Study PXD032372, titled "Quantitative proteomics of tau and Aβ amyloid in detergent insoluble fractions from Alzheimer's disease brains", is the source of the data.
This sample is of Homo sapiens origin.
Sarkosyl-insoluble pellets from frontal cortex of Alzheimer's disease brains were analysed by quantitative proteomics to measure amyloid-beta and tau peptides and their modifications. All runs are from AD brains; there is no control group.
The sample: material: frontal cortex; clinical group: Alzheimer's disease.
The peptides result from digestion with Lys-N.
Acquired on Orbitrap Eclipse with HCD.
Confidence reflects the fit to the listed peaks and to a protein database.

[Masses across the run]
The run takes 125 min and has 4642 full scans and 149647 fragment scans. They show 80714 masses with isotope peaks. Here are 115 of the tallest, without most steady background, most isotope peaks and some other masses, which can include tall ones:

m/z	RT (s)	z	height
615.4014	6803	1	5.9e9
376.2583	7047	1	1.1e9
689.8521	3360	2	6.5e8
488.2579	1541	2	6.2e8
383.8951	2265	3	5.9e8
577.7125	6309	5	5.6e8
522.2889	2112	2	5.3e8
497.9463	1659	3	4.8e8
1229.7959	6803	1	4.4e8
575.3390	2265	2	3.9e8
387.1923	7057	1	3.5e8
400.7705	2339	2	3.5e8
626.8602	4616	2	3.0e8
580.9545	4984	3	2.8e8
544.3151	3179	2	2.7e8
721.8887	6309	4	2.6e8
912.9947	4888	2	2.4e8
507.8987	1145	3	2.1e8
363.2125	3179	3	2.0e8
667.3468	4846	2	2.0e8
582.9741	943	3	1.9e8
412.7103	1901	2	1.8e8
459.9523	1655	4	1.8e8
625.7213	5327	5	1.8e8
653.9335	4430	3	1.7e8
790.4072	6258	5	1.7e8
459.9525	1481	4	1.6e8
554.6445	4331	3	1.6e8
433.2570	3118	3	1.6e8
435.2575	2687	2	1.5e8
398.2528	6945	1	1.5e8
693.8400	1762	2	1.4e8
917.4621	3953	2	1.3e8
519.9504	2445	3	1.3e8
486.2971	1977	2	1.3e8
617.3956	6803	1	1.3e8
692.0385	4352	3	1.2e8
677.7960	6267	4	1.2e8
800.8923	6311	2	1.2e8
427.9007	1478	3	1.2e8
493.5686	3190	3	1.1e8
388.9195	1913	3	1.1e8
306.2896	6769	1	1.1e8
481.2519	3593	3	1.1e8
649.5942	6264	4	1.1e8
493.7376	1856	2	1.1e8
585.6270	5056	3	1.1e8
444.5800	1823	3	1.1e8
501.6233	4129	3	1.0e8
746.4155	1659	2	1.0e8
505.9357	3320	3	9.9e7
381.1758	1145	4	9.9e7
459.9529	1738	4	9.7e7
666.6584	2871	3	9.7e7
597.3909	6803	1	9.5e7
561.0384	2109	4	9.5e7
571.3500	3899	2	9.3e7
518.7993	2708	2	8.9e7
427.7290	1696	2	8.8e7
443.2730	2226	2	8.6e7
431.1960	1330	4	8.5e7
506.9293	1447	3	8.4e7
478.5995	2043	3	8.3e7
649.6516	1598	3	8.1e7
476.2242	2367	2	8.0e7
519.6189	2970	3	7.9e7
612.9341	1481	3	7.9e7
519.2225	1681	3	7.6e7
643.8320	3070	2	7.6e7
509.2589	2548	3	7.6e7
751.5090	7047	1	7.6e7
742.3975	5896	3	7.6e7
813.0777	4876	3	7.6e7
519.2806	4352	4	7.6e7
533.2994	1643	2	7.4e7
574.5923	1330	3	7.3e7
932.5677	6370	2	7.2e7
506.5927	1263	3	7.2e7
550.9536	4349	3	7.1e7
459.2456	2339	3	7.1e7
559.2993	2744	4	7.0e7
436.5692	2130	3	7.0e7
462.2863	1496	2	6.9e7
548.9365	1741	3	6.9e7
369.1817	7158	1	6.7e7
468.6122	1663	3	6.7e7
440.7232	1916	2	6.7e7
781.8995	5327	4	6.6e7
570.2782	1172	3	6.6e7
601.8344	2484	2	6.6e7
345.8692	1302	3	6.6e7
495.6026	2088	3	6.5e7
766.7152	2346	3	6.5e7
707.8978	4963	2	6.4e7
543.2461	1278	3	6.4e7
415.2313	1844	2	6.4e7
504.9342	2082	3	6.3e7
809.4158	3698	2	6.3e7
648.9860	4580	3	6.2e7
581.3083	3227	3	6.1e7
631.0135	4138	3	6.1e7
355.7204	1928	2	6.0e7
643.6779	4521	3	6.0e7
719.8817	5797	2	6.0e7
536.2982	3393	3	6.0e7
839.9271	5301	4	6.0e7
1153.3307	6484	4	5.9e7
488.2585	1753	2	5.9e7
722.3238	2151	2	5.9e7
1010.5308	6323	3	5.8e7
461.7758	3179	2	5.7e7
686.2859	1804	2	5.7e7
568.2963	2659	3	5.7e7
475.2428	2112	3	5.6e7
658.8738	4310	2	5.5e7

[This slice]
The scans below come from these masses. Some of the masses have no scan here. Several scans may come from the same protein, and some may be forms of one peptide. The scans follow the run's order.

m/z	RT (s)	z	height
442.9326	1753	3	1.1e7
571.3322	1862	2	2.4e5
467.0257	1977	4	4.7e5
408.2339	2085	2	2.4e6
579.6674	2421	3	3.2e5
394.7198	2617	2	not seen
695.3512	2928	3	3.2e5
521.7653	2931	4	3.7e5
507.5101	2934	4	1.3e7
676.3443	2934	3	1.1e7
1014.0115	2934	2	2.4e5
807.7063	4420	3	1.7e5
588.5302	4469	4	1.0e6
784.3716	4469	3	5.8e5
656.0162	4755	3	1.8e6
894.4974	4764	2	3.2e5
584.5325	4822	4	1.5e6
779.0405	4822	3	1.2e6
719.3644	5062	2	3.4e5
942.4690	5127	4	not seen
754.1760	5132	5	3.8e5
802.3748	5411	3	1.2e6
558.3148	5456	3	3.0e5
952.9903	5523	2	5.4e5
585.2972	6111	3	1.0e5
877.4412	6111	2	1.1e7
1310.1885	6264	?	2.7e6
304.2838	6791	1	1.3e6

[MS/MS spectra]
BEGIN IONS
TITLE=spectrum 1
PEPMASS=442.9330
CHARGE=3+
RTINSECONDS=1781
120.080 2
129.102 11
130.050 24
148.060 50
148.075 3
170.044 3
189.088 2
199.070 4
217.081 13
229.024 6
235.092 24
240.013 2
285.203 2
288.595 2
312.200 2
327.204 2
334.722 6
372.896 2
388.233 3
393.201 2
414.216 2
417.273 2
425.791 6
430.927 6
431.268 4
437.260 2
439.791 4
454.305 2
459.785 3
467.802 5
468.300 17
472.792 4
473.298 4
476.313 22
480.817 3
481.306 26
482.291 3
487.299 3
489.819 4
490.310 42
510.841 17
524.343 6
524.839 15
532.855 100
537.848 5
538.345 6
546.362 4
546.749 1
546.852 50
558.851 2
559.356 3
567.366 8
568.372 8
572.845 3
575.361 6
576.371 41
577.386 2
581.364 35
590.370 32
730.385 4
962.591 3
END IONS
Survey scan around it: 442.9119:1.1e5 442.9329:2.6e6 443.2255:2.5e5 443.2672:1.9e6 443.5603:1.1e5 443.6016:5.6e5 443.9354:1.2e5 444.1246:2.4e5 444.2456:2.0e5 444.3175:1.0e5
What it could be:
1) KRLNRPLTLSE | near certain
Source protein: Aconitate hydratase, mitochondrial (ACO2, Q99798)
Labelled peaks:
y1	148.060
y2	235.092
b2	285.203
b5++	334.722
b7++	439.791
b8++	490.310
b9++	546.852
b10++	590.370
y1-H2O	130.050
y2-H2O	217.081
b7-NH3++	431.268
b8-NH3	962.591
b8-H2O++	481.306
b9-H2O++	537.848
b9-NH3++	538.345
b10-H2O++	581.364
prec-NH3+++	437.260

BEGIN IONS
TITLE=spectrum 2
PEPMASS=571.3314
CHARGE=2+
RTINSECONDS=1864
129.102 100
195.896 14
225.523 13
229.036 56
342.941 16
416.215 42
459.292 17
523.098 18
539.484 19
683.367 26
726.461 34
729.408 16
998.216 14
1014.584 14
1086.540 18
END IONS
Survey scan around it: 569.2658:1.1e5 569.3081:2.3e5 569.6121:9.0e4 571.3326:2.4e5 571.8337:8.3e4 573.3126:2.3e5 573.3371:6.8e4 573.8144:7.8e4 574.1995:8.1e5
What it could be:
1) KATDPGIKQAL | toss-up
Source protein: Clavesin-2 (CLVS2, Q5SYC1), if the peptide is right
Labelled peaks:
y4	459.292
y7	726.461
b4	416.215
b7	683.367

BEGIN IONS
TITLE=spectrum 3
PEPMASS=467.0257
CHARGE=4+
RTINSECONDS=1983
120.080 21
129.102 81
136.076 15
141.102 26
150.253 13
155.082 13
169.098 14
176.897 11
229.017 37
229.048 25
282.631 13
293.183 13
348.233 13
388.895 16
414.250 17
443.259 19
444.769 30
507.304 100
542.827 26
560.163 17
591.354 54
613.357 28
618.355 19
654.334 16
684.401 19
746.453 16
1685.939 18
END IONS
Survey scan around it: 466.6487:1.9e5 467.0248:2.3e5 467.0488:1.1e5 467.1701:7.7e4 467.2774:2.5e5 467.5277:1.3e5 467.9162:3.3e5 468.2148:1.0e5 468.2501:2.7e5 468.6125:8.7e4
What it could be:
1) KIIEEAPAPGIKSEVRK | very likely
Source protein: Methylcrotonoyl-CoA carboxylase subunit alpha, mitochondrial (MCCC1, Q96RQ3)
Labelled peaks:
y5	618.355
y6	746.453
y9++	507.304
y10++	542.827
y11++	591.354
b5	613.357
b6	684.401
y1-H2O	129.102

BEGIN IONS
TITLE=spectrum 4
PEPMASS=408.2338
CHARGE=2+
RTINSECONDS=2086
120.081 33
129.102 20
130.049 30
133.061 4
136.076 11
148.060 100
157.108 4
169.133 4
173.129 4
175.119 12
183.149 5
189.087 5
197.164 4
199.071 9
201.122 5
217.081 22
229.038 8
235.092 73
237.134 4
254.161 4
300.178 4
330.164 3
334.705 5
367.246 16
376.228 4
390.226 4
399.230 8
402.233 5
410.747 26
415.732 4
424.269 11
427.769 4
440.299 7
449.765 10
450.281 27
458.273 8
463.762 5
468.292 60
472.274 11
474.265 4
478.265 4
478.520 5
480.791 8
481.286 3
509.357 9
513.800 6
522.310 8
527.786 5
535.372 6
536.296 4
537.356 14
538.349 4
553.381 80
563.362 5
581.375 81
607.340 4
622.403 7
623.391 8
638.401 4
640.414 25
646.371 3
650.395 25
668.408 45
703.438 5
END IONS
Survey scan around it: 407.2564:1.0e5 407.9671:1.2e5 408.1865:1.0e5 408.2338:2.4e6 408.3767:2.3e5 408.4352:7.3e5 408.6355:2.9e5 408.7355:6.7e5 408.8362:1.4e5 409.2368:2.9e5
Compared with scan 1, the neutral mass is about 511.32 Da lighter. The peaks in common include scan 1's y1 and y2. Moved by the same mass, divided by the ion's charge: scan 1's b10++ to 334.705 (b6++ here).
What it could be:
1) RPLTLSE | very likely
2) PRLTLSE | long shot
Source protein: Aconitate hydratase, mitochondrial (ACO2, Q99798)
Labelled peaks under the best match:
y1	148.060
y2	235.092
b2	254.161
b3	367.246
b4	468.292
b5	581.375
b6	668.408
b6++	334.705
y1-H2O	130.049
y2-H2O	217.081
y3-H2O	330.164
b2-NH3	237.134
b4-H2O	450.281
b5-H2O	563.362
b6-H2O	650.395
a4	440.299
a5	553.381
a6	640.414
prec-H2O++	399.230
internal LS-CO	173.129
internal LS	201.122

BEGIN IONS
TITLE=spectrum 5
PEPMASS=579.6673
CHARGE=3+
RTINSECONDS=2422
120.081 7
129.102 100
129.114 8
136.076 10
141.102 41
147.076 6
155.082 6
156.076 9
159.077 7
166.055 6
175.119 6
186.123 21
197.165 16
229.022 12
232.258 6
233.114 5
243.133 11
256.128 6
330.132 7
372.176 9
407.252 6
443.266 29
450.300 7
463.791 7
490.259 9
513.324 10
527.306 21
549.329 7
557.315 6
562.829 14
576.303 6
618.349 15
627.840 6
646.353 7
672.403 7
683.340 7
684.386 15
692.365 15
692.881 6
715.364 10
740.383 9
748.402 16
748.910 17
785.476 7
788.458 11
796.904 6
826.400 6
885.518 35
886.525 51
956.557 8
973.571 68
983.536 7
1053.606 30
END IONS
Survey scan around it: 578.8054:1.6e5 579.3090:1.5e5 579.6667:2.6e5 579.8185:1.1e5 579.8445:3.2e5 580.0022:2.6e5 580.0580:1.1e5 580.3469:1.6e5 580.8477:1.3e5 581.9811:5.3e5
Against scan 3, this peptide measures about 128.09 Da lighter. Shared peaks include scan 3's b6. Shifted by that mass, divided by the ion's charge: that scan's y5 to 490.259 (y4 here), y6 to 618.349 (y5 here), y9++ to 443.266 (y8++ here), y11++ to 527.306 (y10++ here).
What it could be:
1) KIIEEAPAPGIKSEVR | near certain
Source protein: Methylcrotonoyl-CoA carboxylase subunit alpha, mitochondrial (MCCC1, Q96RQ3)
Labelled peaks:
y1	175.119
y4	490.259
y5	618.349
y7	788.458
y8	885.518
y8++	443.266
y9	956.557
y10	1053.606
y10++	527.306
y11++	562.829
y14++	748.402
b6	684.386
y13-NH3++	683.340
internal IEE	372.176
Imm-R	129.114
y14++ isotope	748.910

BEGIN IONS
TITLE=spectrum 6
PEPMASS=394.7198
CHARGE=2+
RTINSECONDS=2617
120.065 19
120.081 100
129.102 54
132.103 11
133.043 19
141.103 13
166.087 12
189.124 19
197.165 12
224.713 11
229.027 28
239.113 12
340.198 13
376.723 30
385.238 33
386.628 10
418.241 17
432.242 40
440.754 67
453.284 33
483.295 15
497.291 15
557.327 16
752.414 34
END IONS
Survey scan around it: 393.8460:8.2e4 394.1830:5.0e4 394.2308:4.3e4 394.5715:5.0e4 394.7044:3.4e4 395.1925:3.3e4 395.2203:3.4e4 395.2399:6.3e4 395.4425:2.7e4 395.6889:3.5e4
What it could be: unidentified

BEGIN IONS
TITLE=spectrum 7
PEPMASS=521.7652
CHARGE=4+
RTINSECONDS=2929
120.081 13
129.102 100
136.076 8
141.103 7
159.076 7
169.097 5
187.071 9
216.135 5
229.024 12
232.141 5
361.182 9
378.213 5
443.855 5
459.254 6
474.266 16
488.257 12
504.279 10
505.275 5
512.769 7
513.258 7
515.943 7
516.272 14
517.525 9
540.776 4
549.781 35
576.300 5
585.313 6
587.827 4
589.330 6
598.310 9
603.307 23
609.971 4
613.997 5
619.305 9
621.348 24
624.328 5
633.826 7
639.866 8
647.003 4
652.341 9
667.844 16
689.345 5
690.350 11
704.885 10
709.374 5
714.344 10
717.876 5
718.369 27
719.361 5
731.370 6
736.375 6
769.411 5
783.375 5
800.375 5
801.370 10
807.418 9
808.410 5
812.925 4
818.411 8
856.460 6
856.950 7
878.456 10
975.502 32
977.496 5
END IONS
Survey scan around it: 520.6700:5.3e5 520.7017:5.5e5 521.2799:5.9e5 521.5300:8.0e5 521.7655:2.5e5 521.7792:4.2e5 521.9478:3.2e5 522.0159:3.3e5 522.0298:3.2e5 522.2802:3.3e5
What it could be:
1) KIVYGH[Carbamidomethyl]LDDPASQEIERG | toss-up
2) [Carbamidomethyl]-KIVYGHLDDPASQEIERG | long shot
Source protein: Aconitate hydratase, mitochondrial (ACO2, Q99798), if the peptide is right
Labelled peaks under the best match:
y2	232.141
y3	361.182
y4	474.266
y5	603.307
y6	731.370
b6++	378.213
b9++	549.781
b10++	598.310
b11++	633.826
y6-NH3	714.344
y7-NH3	801.370
b9-H2O++	540.776
Imm-Y	136.076

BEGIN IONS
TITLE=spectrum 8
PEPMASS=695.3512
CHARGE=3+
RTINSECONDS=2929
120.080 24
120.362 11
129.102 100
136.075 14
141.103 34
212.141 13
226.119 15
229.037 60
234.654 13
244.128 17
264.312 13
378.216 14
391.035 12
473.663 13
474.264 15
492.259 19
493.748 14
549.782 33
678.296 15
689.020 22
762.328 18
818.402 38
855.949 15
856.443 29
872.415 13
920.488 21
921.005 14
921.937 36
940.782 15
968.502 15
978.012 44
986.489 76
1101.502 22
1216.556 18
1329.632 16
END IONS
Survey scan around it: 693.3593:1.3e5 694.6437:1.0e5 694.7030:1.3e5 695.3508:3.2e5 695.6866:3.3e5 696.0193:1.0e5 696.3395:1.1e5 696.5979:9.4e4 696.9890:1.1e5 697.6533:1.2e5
What it could be:
1) KIVYGH[Carbamidomethyl]LDDPASQEIERG | long shot
Source protein: Aconitate hydratase, mitochondrial (ACO2, Q99798), if the peptide is right
Labelled peaks:
y4	474.264
y7	818.402
y9	986.489
y9++	493.748
y10	1101.502
y11	1216.556
y12	1329.632
y15++	872.415
y16++	921.937
b6++	378.216
b9++	549.782
Imm-Y	136.075

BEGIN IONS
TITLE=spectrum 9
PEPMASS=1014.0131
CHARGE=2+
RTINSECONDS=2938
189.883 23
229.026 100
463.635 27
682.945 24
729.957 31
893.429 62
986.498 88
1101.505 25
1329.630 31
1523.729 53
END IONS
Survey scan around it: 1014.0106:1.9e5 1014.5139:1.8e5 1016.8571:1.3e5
What it could be:
1) KIVYGHLDDPASQEIERG | very likely
Source protein: Aconitate hydratase, mitochondrial (ACO2, Q99798)
Labelled peaks:
y9	986.498
y10	1101.505
y12	1329.630
y14	1523.729
y16++	893.429

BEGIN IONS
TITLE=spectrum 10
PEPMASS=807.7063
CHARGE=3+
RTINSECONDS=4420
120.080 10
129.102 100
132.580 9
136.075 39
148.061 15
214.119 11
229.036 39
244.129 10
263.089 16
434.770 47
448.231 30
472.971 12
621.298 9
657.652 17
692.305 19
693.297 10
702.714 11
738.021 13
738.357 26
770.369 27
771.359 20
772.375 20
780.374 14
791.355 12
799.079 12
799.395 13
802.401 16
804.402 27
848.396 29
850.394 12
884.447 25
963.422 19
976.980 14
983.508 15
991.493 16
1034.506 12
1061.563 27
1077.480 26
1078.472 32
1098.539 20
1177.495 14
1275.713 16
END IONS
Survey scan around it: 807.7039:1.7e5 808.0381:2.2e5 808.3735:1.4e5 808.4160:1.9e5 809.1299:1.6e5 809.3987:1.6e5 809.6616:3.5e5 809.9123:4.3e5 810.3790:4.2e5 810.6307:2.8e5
What it could be:
1) KDQQEAALVDM[Oxidation]VNDGVEDLRC[Carbamidomethyl] | near certain
Source protein: Glutathione S-transferase P (GSTP1, P09211)
Labelled peaks:
y3	448.231
y5	692.305
y7	848.396
y8	963.422
y9	1077.480
b2	244.129
b7	771.359
b8	884.447
b9	983.508
b10	1098.539

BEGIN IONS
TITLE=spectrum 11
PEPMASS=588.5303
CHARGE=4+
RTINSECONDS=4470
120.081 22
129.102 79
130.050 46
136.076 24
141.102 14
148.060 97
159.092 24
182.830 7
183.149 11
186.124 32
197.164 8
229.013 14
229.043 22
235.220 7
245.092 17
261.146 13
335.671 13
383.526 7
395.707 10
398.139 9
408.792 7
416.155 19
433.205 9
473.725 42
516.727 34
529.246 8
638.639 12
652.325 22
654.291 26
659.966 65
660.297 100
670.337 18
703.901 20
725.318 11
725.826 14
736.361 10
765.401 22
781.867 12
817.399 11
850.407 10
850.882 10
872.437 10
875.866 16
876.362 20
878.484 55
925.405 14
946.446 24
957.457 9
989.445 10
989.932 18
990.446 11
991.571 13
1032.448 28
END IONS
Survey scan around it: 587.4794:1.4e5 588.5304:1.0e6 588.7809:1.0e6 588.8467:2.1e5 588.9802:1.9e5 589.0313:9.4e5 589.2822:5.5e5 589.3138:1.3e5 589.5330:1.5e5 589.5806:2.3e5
What it could be:
1) KVAM[Oxidation]SHFEPNEYIHYDLLE | near certain
Source protein: Aconitate hydratase, mitochondrial (ACO2, Q99798)
Labelled peaks:
y1	148.060
y2	261.146
y5	652.325
b6	670.337
b6++	335.671
b7	817.399
b8	946.446
b8++	473.725
b12++	725.318
b13++	781.867
b14++	850.407
b16++	989.445
b16+++	659.966
y1-H2O	130.050
b3-H2O++	141.102
internal HYD	416.155
Imm-F	120.081
Imm-Y	136.076
b16+++ isotope	660.297
b12++ isotope	725.826

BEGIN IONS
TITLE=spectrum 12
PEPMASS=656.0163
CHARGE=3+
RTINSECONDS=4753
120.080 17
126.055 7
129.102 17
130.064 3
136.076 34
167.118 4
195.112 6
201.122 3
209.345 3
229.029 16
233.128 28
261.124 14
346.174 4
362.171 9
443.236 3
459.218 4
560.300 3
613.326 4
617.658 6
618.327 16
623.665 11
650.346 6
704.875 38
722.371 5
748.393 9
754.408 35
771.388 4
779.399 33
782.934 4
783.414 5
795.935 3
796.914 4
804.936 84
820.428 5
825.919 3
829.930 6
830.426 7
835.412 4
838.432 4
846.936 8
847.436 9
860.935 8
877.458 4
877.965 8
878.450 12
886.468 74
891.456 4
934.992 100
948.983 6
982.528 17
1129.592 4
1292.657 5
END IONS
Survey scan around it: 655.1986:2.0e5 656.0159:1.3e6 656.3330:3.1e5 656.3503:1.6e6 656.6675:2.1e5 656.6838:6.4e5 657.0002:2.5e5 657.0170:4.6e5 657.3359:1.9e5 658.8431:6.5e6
What it could be:
1) PPYTVVYFPVRGRC[Carbamidomethyl]AAL | very likely
Source protein: Glutathione S-transferase P (GSTP1, P09211)
Labelled peaks:
y12++	704.875
y13++	754.408
y14++	804.936
y15++	886.468
y16++	934.992
y16+++	623.665
b2	195.112
b4	459.218
b7	820.428
b14++	846.936
y8-NH3++	443.236
y9-NH3	982.528
y10-NH3	1129.592
y11-NH3	1292.657
y14-H2O++	795.935
y15-H2O++	877.458
y15-NH3++	877.965
b14-NH3++	838.432
a2	167.118
prec-NH3+++	650.346
internal TV	201.122
internal PY-CO	233.128
internal PY	261.124
internal PYT	362.171
Imm-F	120.080
Imm-Y	136.076
b14++ isotope	847.436

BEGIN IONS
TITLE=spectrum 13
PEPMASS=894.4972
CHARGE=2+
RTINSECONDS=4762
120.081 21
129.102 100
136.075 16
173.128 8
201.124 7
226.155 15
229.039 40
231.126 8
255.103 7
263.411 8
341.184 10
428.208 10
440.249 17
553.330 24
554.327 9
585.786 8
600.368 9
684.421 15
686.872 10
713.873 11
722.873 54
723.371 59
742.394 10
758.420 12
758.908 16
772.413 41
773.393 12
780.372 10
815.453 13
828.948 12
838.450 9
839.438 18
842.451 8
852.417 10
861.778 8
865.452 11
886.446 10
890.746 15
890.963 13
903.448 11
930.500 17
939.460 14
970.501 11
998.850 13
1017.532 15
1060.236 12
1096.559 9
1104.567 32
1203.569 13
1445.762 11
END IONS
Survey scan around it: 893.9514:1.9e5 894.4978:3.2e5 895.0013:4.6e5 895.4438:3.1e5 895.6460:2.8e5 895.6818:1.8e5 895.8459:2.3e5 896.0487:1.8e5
What it could be:
1) KLTGSLSGWSSPKDVIL | near certain
Source protein: Aconitate hydratase, mitochondrial (ACO2, Q99798)
Labelled peaks:
y6	684.421
y14	1445.762
y14++	723.371
b6	600.368
b9	930.500
b10	1017.532
b11	1104.567
b14++	722.873
b15++	772.413
b16++	828.948
b14-H2O++	713.873
internal PKDV	440.249
internal PKDVI	553.330

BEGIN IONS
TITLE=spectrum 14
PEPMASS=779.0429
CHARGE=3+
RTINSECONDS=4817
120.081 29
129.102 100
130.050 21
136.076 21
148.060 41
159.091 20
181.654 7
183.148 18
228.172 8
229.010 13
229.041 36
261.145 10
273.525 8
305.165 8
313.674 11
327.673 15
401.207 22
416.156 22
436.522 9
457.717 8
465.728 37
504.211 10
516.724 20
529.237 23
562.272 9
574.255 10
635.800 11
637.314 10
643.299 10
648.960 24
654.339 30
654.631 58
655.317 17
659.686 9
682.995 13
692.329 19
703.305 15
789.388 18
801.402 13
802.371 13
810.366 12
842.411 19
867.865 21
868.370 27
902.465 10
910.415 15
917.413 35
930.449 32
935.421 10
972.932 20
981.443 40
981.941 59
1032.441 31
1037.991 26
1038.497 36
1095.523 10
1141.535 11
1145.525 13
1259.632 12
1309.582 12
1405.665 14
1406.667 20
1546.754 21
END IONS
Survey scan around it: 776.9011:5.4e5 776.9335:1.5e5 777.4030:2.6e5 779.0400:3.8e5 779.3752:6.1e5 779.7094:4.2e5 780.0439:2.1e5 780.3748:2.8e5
Relative to scan 11, this peptide measures about 15.99 Da lighter. Recurring here: scan 11's y1 and y2. Moved by the same mass, divided by the ion's charge: scan 11's b6 to 654.339, b6++ to 327.673, b7 to 801.402, b8 to 930.449, b8++ to 465.728.
What it could be:
1) KVAMSHFEPNEYIHYDLLE | near certain
Source protein: Aconitate hydratase, mitochondrial (ACO2, Q99798)
Labelled peaks:
y1	148.060
y2	261.145
y6	789.388
y7	902.465
y11	1405.665
b2	228.172
b6	654.339
b6++	327.673
b7	801.402
b7++	401.207
b8	930.449
b8++	465.728
b10	1141.535
b11++	635.800
b13	1546.754
b14++	842.411
b16++	981.443
b17++	1037.991
y1-H2O	130.050
b6-NH3	637.314
b10-H2O++	562.272
b16-NH3++	972.932
internal HYD	416.156
internal PNEY	504.211
Imm-F	120.081
Imm-Y	136.076
b16++ isotope	981.941
b17++ isotope	1038.497
y11 isotope	1406.667

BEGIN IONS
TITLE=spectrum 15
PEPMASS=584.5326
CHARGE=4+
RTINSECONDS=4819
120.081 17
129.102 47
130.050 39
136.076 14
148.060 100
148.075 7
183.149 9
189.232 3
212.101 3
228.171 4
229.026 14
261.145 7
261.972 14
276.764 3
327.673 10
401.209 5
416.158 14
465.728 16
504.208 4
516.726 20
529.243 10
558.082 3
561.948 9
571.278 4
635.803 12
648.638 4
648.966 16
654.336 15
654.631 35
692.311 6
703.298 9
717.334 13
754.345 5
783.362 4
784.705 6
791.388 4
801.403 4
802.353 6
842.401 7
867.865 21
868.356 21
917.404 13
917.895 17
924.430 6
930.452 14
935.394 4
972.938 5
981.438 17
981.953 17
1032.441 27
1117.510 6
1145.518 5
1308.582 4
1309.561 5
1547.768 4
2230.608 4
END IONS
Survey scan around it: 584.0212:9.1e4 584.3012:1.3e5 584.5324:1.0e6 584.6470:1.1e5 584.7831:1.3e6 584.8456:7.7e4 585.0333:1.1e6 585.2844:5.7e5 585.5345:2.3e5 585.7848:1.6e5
The same neutral mass as scan 14, in a different charge state and at about the same time. The peaks in common include that scan's b7++, b8, b8++, b11++, b14++, b16++, y1 and y2.
What it could be:
1) KVAMSHFEPNEYIHYDLLE | near certain
Source protein: Aconitate hydratase, mitochondrial (ACO2, Q99798)
Labelled peaks:
y1	148.060
y2	261.145
b2	228.171
b6	654.336
b6++	327.673
b7	801.403
b7++	401.209
b8	930.452
b8++	465.728
b10++	571.278
b11++	635.803
b12++	717.334
b14++	842.401
b16++	981.438
b16+++	654.631
y1-H2O	130.050
b16-NH3++	972.938
internal PN	212.101
internal HYD	416.158
internal PNEY	504.208
internal IHYD	529.243
Imm-F	120.081
Imm-Y	136.076

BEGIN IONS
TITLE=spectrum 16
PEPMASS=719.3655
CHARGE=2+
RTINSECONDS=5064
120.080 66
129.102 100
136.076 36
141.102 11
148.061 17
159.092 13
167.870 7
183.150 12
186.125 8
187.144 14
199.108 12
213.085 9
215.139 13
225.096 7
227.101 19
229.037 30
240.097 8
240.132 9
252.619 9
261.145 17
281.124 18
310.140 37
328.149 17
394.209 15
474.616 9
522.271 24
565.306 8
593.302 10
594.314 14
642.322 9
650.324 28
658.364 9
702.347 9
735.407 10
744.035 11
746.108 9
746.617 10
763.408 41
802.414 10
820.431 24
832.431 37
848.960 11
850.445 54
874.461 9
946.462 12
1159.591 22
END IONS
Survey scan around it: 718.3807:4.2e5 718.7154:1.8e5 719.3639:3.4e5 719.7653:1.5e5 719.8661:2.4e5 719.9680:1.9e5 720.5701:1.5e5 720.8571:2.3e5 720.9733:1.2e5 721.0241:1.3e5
What it could be:
1) [Acetyl]-THLQAGLSPETLE | very likely
2) [Acetyl]-THLQAGLSPETIE | long shot
Source protein: Clavesin-2 (CLVS2, Q5SYC1) (or a close relative)
Labelled peaks under the best match:
y1	148.061
y2	261.145
b2	281.124
b3	394.209
b4	522.271
b5	593.302
b6	650.324
b7	763.408
b8	850.445
b8-H2O	832.431
b11-H2O	1159.591
a5	565.306
internal PET-H2O	310.140
internal PET	328.149

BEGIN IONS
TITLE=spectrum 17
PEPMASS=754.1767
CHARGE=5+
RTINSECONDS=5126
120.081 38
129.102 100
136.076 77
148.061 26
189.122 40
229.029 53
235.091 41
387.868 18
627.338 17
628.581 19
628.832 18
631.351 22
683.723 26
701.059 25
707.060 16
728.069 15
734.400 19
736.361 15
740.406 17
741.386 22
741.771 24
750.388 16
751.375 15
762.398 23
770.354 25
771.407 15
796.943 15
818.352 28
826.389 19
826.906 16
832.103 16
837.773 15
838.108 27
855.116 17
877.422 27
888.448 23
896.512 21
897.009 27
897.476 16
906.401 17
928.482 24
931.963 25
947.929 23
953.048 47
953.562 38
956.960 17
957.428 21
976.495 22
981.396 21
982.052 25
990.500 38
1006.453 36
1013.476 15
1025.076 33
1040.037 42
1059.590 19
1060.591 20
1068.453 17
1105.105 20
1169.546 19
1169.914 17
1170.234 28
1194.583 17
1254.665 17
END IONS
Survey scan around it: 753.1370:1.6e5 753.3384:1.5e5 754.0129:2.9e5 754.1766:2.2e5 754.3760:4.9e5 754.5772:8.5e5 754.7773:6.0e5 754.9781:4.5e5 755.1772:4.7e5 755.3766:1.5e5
What it could be:
1) KVAEKEGWPLDIRVGLIGSC[Carbamidomethyl]TNSSYEDMGRSAAVA | very likely
Source protein: Aconitate hydratase, mitochondrial (ACO2, Q99798)
Labelled peaks:
y2	189.122
y7	631.351
y8	762.398
y9	877.422
y10	1006.453
y11	1169.546
b8	928.482
b11++	627.338
b16++	896.512
b17++	953.048
b19++	1025.076
b19+++	683.723
b20++	1105.105
b23+++	837.773
b32+++	1169.914
Imm-Y	136.076
b23+++ isotope	838.108
b16++ isotope	897.009

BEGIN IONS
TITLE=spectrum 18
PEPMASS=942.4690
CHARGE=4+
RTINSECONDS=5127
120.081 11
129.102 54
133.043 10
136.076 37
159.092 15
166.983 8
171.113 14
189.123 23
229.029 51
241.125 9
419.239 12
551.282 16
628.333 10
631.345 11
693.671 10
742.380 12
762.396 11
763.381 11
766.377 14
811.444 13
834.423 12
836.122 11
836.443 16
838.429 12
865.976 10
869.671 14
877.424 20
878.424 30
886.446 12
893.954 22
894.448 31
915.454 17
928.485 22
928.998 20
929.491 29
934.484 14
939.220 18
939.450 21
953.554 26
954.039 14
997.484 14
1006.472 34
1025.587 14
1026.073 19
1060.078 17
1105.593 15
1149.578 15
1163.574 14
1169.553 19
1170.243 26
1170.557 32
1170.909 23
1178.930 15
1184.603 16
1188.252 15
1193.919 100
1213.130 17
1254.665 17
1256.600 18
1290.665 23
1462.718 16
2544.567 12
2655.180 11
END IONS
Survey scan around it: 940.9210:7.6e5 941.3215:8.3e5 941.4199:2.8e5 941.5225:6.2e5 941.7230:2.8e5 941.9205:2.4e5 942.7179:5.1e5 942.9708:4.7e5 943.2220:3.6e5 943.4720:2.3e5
The same neutral mass as scan 17, in a different charge state and at about the same time. Recurring here: scan 17's b8, y2, y7, y8, y9 and y10.
What it could be:
1) KVAEKEGWPLDIRVGLIGSC[Carbamidomethyl]TNSSYEDMGRSAAVA | toss-up
Source protein: Aconitate hydratase, mitochondrial (ACO2, Q99798), if the peptide is right
Labelled peaks:
y2	189.123
y7	631.345
y8	762.396
y9	877.424
y10	1006.472
b8	928.485
b14++	811.444
y2-H2O	171.113
b24-H2O++	1290.665
Imm-C(cam)	133.043
Imm-Y	136.076
Imm-W	159.092

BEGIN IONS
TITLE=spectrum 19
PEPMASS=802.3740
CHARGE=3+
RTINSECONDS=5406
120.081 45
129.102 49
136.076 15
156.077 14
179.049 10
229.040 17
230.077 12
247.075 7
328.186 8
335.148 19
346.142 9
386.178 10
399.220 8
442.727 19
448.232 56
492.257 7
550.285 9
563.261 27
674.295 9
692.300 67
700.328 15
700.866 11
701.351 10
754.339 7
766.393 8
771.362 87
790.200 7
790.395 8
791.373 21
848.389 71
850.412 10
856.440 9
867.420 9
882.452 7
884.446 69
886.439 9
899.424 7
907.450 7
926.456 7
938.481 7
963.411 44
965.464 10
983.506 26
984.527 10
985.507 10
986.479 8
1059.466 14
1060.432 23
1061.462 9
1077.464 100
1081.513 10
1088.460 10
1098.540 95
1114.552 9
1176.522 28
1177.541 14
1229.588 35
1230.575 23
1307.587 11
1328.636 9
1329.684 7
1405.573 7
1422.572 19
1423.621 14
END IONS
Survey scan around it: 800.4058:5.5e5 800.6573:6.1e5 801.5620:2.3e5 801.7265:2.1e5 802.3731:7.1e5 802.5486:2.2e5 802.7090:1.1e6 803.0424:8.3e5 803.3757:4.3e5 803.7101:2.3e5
Against scan 10, this peptide measures about 16.00 Da lighter. Shared peaks include that scan's b8, b9, b10, y3, y5, y7, y8 and y9.
What it could be:
1) KDQQEAALVDMVNDGVEDLRC[Carbamidomethyl] | near certain
Source protein: Glutathione S-transferase P (GSTP1, P09211)
Labelled peaks:
y1	179.049
y2	335.148
y3	448.232
y4	563.261
y5	692.300
y6	791.373
y7	848.389
y8	963.411
y9	1077.464
y10	1176.522
y11	1307.587
y12	1422.572
y19++	1081.513
b6	700.328
b7	771.362
b7++	386.178
b8	884.446
b8++	442.727
b9	983.506
b9++	492.257
b10	1098.540
b11	1229.588
b12	1328.636
y5-H2O	674.295
y9-H2O	1059.466
y9-NH3	1060.432
y12-NH3	1405.573
b7-NH3	754.339
b8-NH3	867.420
internal ND	230.077
internal DM	247.075
internal LVD	328.186
internal VDM	346.142
internal ALVD	399.220

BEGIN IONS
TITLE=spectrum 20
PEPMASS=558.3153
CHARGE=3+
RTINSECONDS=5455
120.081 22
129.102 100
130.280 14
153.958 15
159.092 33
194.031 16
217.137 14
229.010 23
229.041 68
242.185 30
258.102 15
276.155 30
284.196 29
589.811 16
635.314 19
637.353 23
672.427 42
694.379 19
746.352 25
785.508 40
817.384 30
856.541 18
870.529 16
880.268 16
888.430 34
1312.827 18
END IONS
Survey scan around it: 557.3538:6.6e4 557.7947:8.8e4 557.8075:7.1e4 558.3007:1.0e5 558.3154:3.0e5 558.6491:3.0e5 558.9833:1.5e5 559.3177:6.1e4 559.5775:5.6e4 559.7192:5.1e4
What it could be:
1) KESLC[Carbamidomethyl]QAALGLILKE | very likely
Source protein: Methylcrotonoyl-CoA carboxylase subunit alpha, mitochondrial (MCCC1, Q96RQ3)
Labelled peaks:
y2	276.155
y6	672.427
y7	785.508
y8	856.541
b6	746.352
b7	817.384
b8	888.430
internal LGL	284.196

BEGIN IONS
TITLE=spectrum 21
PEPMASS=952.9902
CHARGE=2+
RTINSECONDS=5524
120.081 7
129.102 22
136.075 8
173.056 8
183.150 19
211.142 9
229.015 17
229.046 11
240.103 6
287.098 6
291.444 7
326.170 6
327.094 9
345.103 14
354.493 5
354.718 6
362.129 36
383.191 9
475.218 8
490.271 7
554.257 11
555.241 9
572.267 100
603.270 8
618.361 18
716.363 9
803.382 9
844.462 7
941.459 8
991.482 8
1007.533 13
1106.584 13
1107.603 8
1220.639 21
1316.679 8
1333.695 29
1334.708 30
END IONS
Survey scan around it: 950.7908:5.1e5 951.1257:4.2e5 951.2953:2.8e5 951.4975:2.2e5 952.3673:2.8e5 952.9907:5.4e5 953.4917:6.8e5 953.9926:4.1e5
What it could be:
1) KAFLASPEYVNLPINGN[Deamidated]G | likely
2) KAFLASPEYVNLPIN[Deamidated]GNG | long shot
Source protein: Glutathione S-transferase P (GSTP1, P09211)
Labelled peaks under the best match:
y4	362.129
y5	475.218
y6	572.267
b6	618.361
b8	844.462
b9	1007.533
b10	1106.584
b11	1220.639
b12	1333.695
y2-H2O	173.056
y4-NH3	345.103
y6-NH3	555.241
b12-NH3	1316.679
internal LP-CO	183.150
internal LP	211.142
internal NGN[Deamidated]	287.098
internal PEYVNL	716.363
Imm-F	120.081
Imm-Y	136.075
b12 isotope	1334.708

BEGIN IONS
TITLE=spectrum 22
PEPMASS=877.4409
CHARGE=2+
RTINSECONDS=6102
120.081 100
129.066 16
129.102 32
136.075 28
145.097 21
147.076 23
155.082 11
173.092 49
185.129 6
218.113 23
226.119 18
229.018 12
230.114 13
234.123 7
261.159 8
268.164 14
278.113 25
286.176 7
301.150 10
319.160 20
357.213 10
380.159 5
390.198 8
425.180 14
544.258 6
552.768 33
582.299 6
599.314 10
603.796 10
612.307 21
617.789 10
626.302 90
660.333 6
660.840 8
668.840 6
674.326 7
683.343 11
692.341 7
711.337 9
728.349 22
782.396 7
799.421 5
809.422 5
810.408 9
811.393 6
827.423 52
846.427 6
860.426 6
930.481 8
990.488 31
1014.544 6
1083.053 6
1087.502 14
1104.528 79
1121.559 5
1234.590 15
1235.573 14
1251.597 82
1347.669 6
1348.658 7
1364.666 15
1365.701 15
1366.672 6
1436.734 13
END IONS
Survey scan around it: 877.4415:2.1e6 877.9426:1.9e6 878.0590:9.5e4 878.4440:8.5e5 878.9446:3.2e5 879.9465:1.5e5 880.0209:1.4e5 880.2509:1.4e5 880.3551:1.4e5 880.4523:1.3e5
What it could be:
1) KDINQEVYNFLATAGA | near certain
Source protein: Aconitate hydratase, mitochondrial (ACO2, Q99798)
Labelled peaks:
y2	147.076
y3	218.113
y4	319.160
y5	390.198
b3	357.213
b5	599.314
b6	728.349
b7	827.423
b8	990.488
b9	1104.528
b9++	552.768
b10	1251.597
b10++	626.302
y2-H2O	129.066
y4-H2O	301.150
b2-H2O	226.119
b9-NH3	1087.502
b9-NH3++	544.258
b10-NH3++	617.789
b11-NH3++	674.326
internal AT-CO	145.097
internal AT-H2O	155.082
internal AT	173.092
internal LA	185.129
internal TAG	230.114
internal FL	261.159
internal LAT-H2O	268.164
internal YN	278.113
internal LAT	286.176
internal YNF	425.180
Imm-F	120.081
Imm-Y	136.075

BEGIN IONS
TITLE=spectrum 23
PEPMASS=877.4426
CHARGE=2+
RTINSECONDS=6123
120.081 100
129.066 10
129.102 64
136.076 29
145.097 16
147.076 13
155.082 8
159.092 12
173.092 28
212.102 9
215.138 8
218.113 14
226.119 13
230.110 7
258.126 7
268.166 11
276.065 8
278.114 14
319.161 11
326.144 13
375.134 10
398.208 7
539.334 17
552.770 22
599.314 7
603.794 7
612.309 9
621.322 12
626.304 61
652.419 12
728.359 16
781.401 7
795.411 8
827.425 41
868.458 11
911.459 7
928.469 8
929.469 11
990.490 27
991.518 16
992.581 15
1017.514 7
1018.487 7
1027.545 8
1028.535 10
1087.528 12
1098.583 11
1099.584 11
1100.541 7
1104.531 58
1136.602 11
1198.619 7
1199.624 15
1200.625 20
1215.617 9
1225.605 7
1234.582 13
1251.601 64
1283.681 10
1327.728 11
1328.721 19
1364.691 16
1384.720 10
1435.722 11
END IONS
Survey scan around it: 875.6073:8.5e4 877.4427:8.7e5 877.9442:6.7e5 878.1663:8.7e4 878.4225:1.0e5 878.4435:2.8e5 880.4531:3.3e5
The same precursor as scan 22 and at about the same time. The peaks in common include scan 22's b8, b9, b9++, b10, b10++, y2, y3 and y4.
What it could be:
1) KDINQEVYNFLATAGA | near certain
Source protein: Aconitate hydratase, mitochondrial (ACO2, Q99798)
Labelled peaks:
y2	147.076
y3	218.113
y4	319.161
b5	599.314
b6	728.359
b7	827.425
b8	990.490
b9	1104.531
b9++	552.770
b10	1251.601
b10++	626.304
b11	1364.691
b12	1435.722
y2-H2O	129.066
b2-H2O	226.119
b10-NH3	1234.582
internal AT-CO	145.097
internal AT-H2O	155.082
internal AT	173.092
internal YN	278.114
Imm-F	120.081
Imm-Y	136.076

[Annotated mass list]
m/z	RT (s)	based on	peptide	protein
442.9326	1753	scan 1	KRLNRPLTLSE	ACO2
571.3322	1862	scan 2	KATDPGIKQAL (uncertain)	CLVS2, if the peptide is right
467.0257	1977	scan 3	KIIEEAPAPGIKSEVRK	MCCC1
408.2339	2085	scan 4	RPLTLSE	ACO2
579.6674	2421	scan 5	KIIEEAPAPGIKSEVR	MCCC1
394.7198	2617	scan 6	not assigned	-
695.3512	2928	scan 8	KIVYGH[Carbamidomethyl]LDDPASQEIERG (only a guess)	ACO2, if the peptide is right
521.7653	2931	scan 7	KIVYGH[Carbamidomethyl]LDDPASQEIERG (uncertain)	ACO2, if the peptide is right
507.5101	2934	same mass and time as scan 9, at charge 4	KIVYGHLDDPASQEIERG	ACO2
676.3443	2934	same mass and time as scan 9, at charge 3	KIVYGHLDDPASQEIERG	ACO2
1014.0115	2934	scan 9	KIVYGHLDDPASQEIERG	ACO2
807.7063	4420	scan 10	KDQQEAALVDM[Oxidation]VNDGVEDLRC[Carbamidomethyl]	GSTP1
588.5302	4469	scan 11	KVAM[Oxidation]SHFEPNEYIHYDLLE	ACO2
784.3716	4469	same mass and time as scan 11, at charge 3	KVAM[Oxidation]SHFEPNEYIHYDLLE	ACO2
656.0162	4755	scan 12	PPYTVVYFPVRGRC[Carbamidomethyl]AAL	GSTP1
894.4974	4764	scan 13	KLTGSLSGWSSPKDVIL	ACO2
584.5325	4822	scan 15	KVAMSHFEPNEYIHYDLLE	ACO2
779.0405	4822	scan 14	KVAMSHFEPNEYIHYDLLE	ACO2
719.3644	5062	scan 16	[Acetyl]-THLQAGLSPETLE	CLVS2 (or a close relative)
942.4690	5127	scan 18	KVAEKEGWPLDIRVGLIGSC[Carbamidomethyl]TNSSYEDMGRSAAVA (uncertain)	ACO2, if the peptide is right
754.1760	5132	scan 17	KVAEKEGWPLDIRVGLIGSC[Carbamidomethyl]TNSSYEDMGRSAAVA	ACO2
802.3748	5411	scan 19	KDQQEAALVDMVNDGVEDLRC[Carbamidomethyl]	GSTP1
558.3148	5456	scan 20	KESLC[Carbamidomethyl]QAALGLILKE	MCCC1
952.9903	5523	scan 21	KAFLASPEYVNLPINGN[Deamidated]G (site uncertain)	GSTP1
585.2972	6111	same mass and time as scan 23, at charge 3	KDINQEVYNFLATAGA	ACO2
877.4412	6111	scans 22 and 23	KDINQEVYNFLATAGA	ACO2
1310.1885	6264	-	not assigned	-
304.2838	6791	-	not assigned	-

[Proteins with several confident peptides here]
- Scans 1, 4, 9, 11, 13, 14, 15, 17, 22 and 23: 7 peptides of Aconitate hydratase, mitochondrial (ACO2, Q99798). These scans cover residues 31-49, 57-85, 144-159, 233-249 and 366-400 of its 780 residues. Scans 7, 8 and 18 may belong here too.
- Scans 3, 5 and 20: 3 peptides of Methylcrotonoyl-CoA carboxylase subunit alpha, mitochondrial (MCCC1, Q96RQ3). These scans cover residues 284-300 and 505-519 of its 725 residues.
- Scans 10, 12, 19 and 21: 3 peptides of Glutathione S-transferase P (GSTP1, P09211). These scans cover residues 2-18, 82-102 and 191-208 of its 210 residues.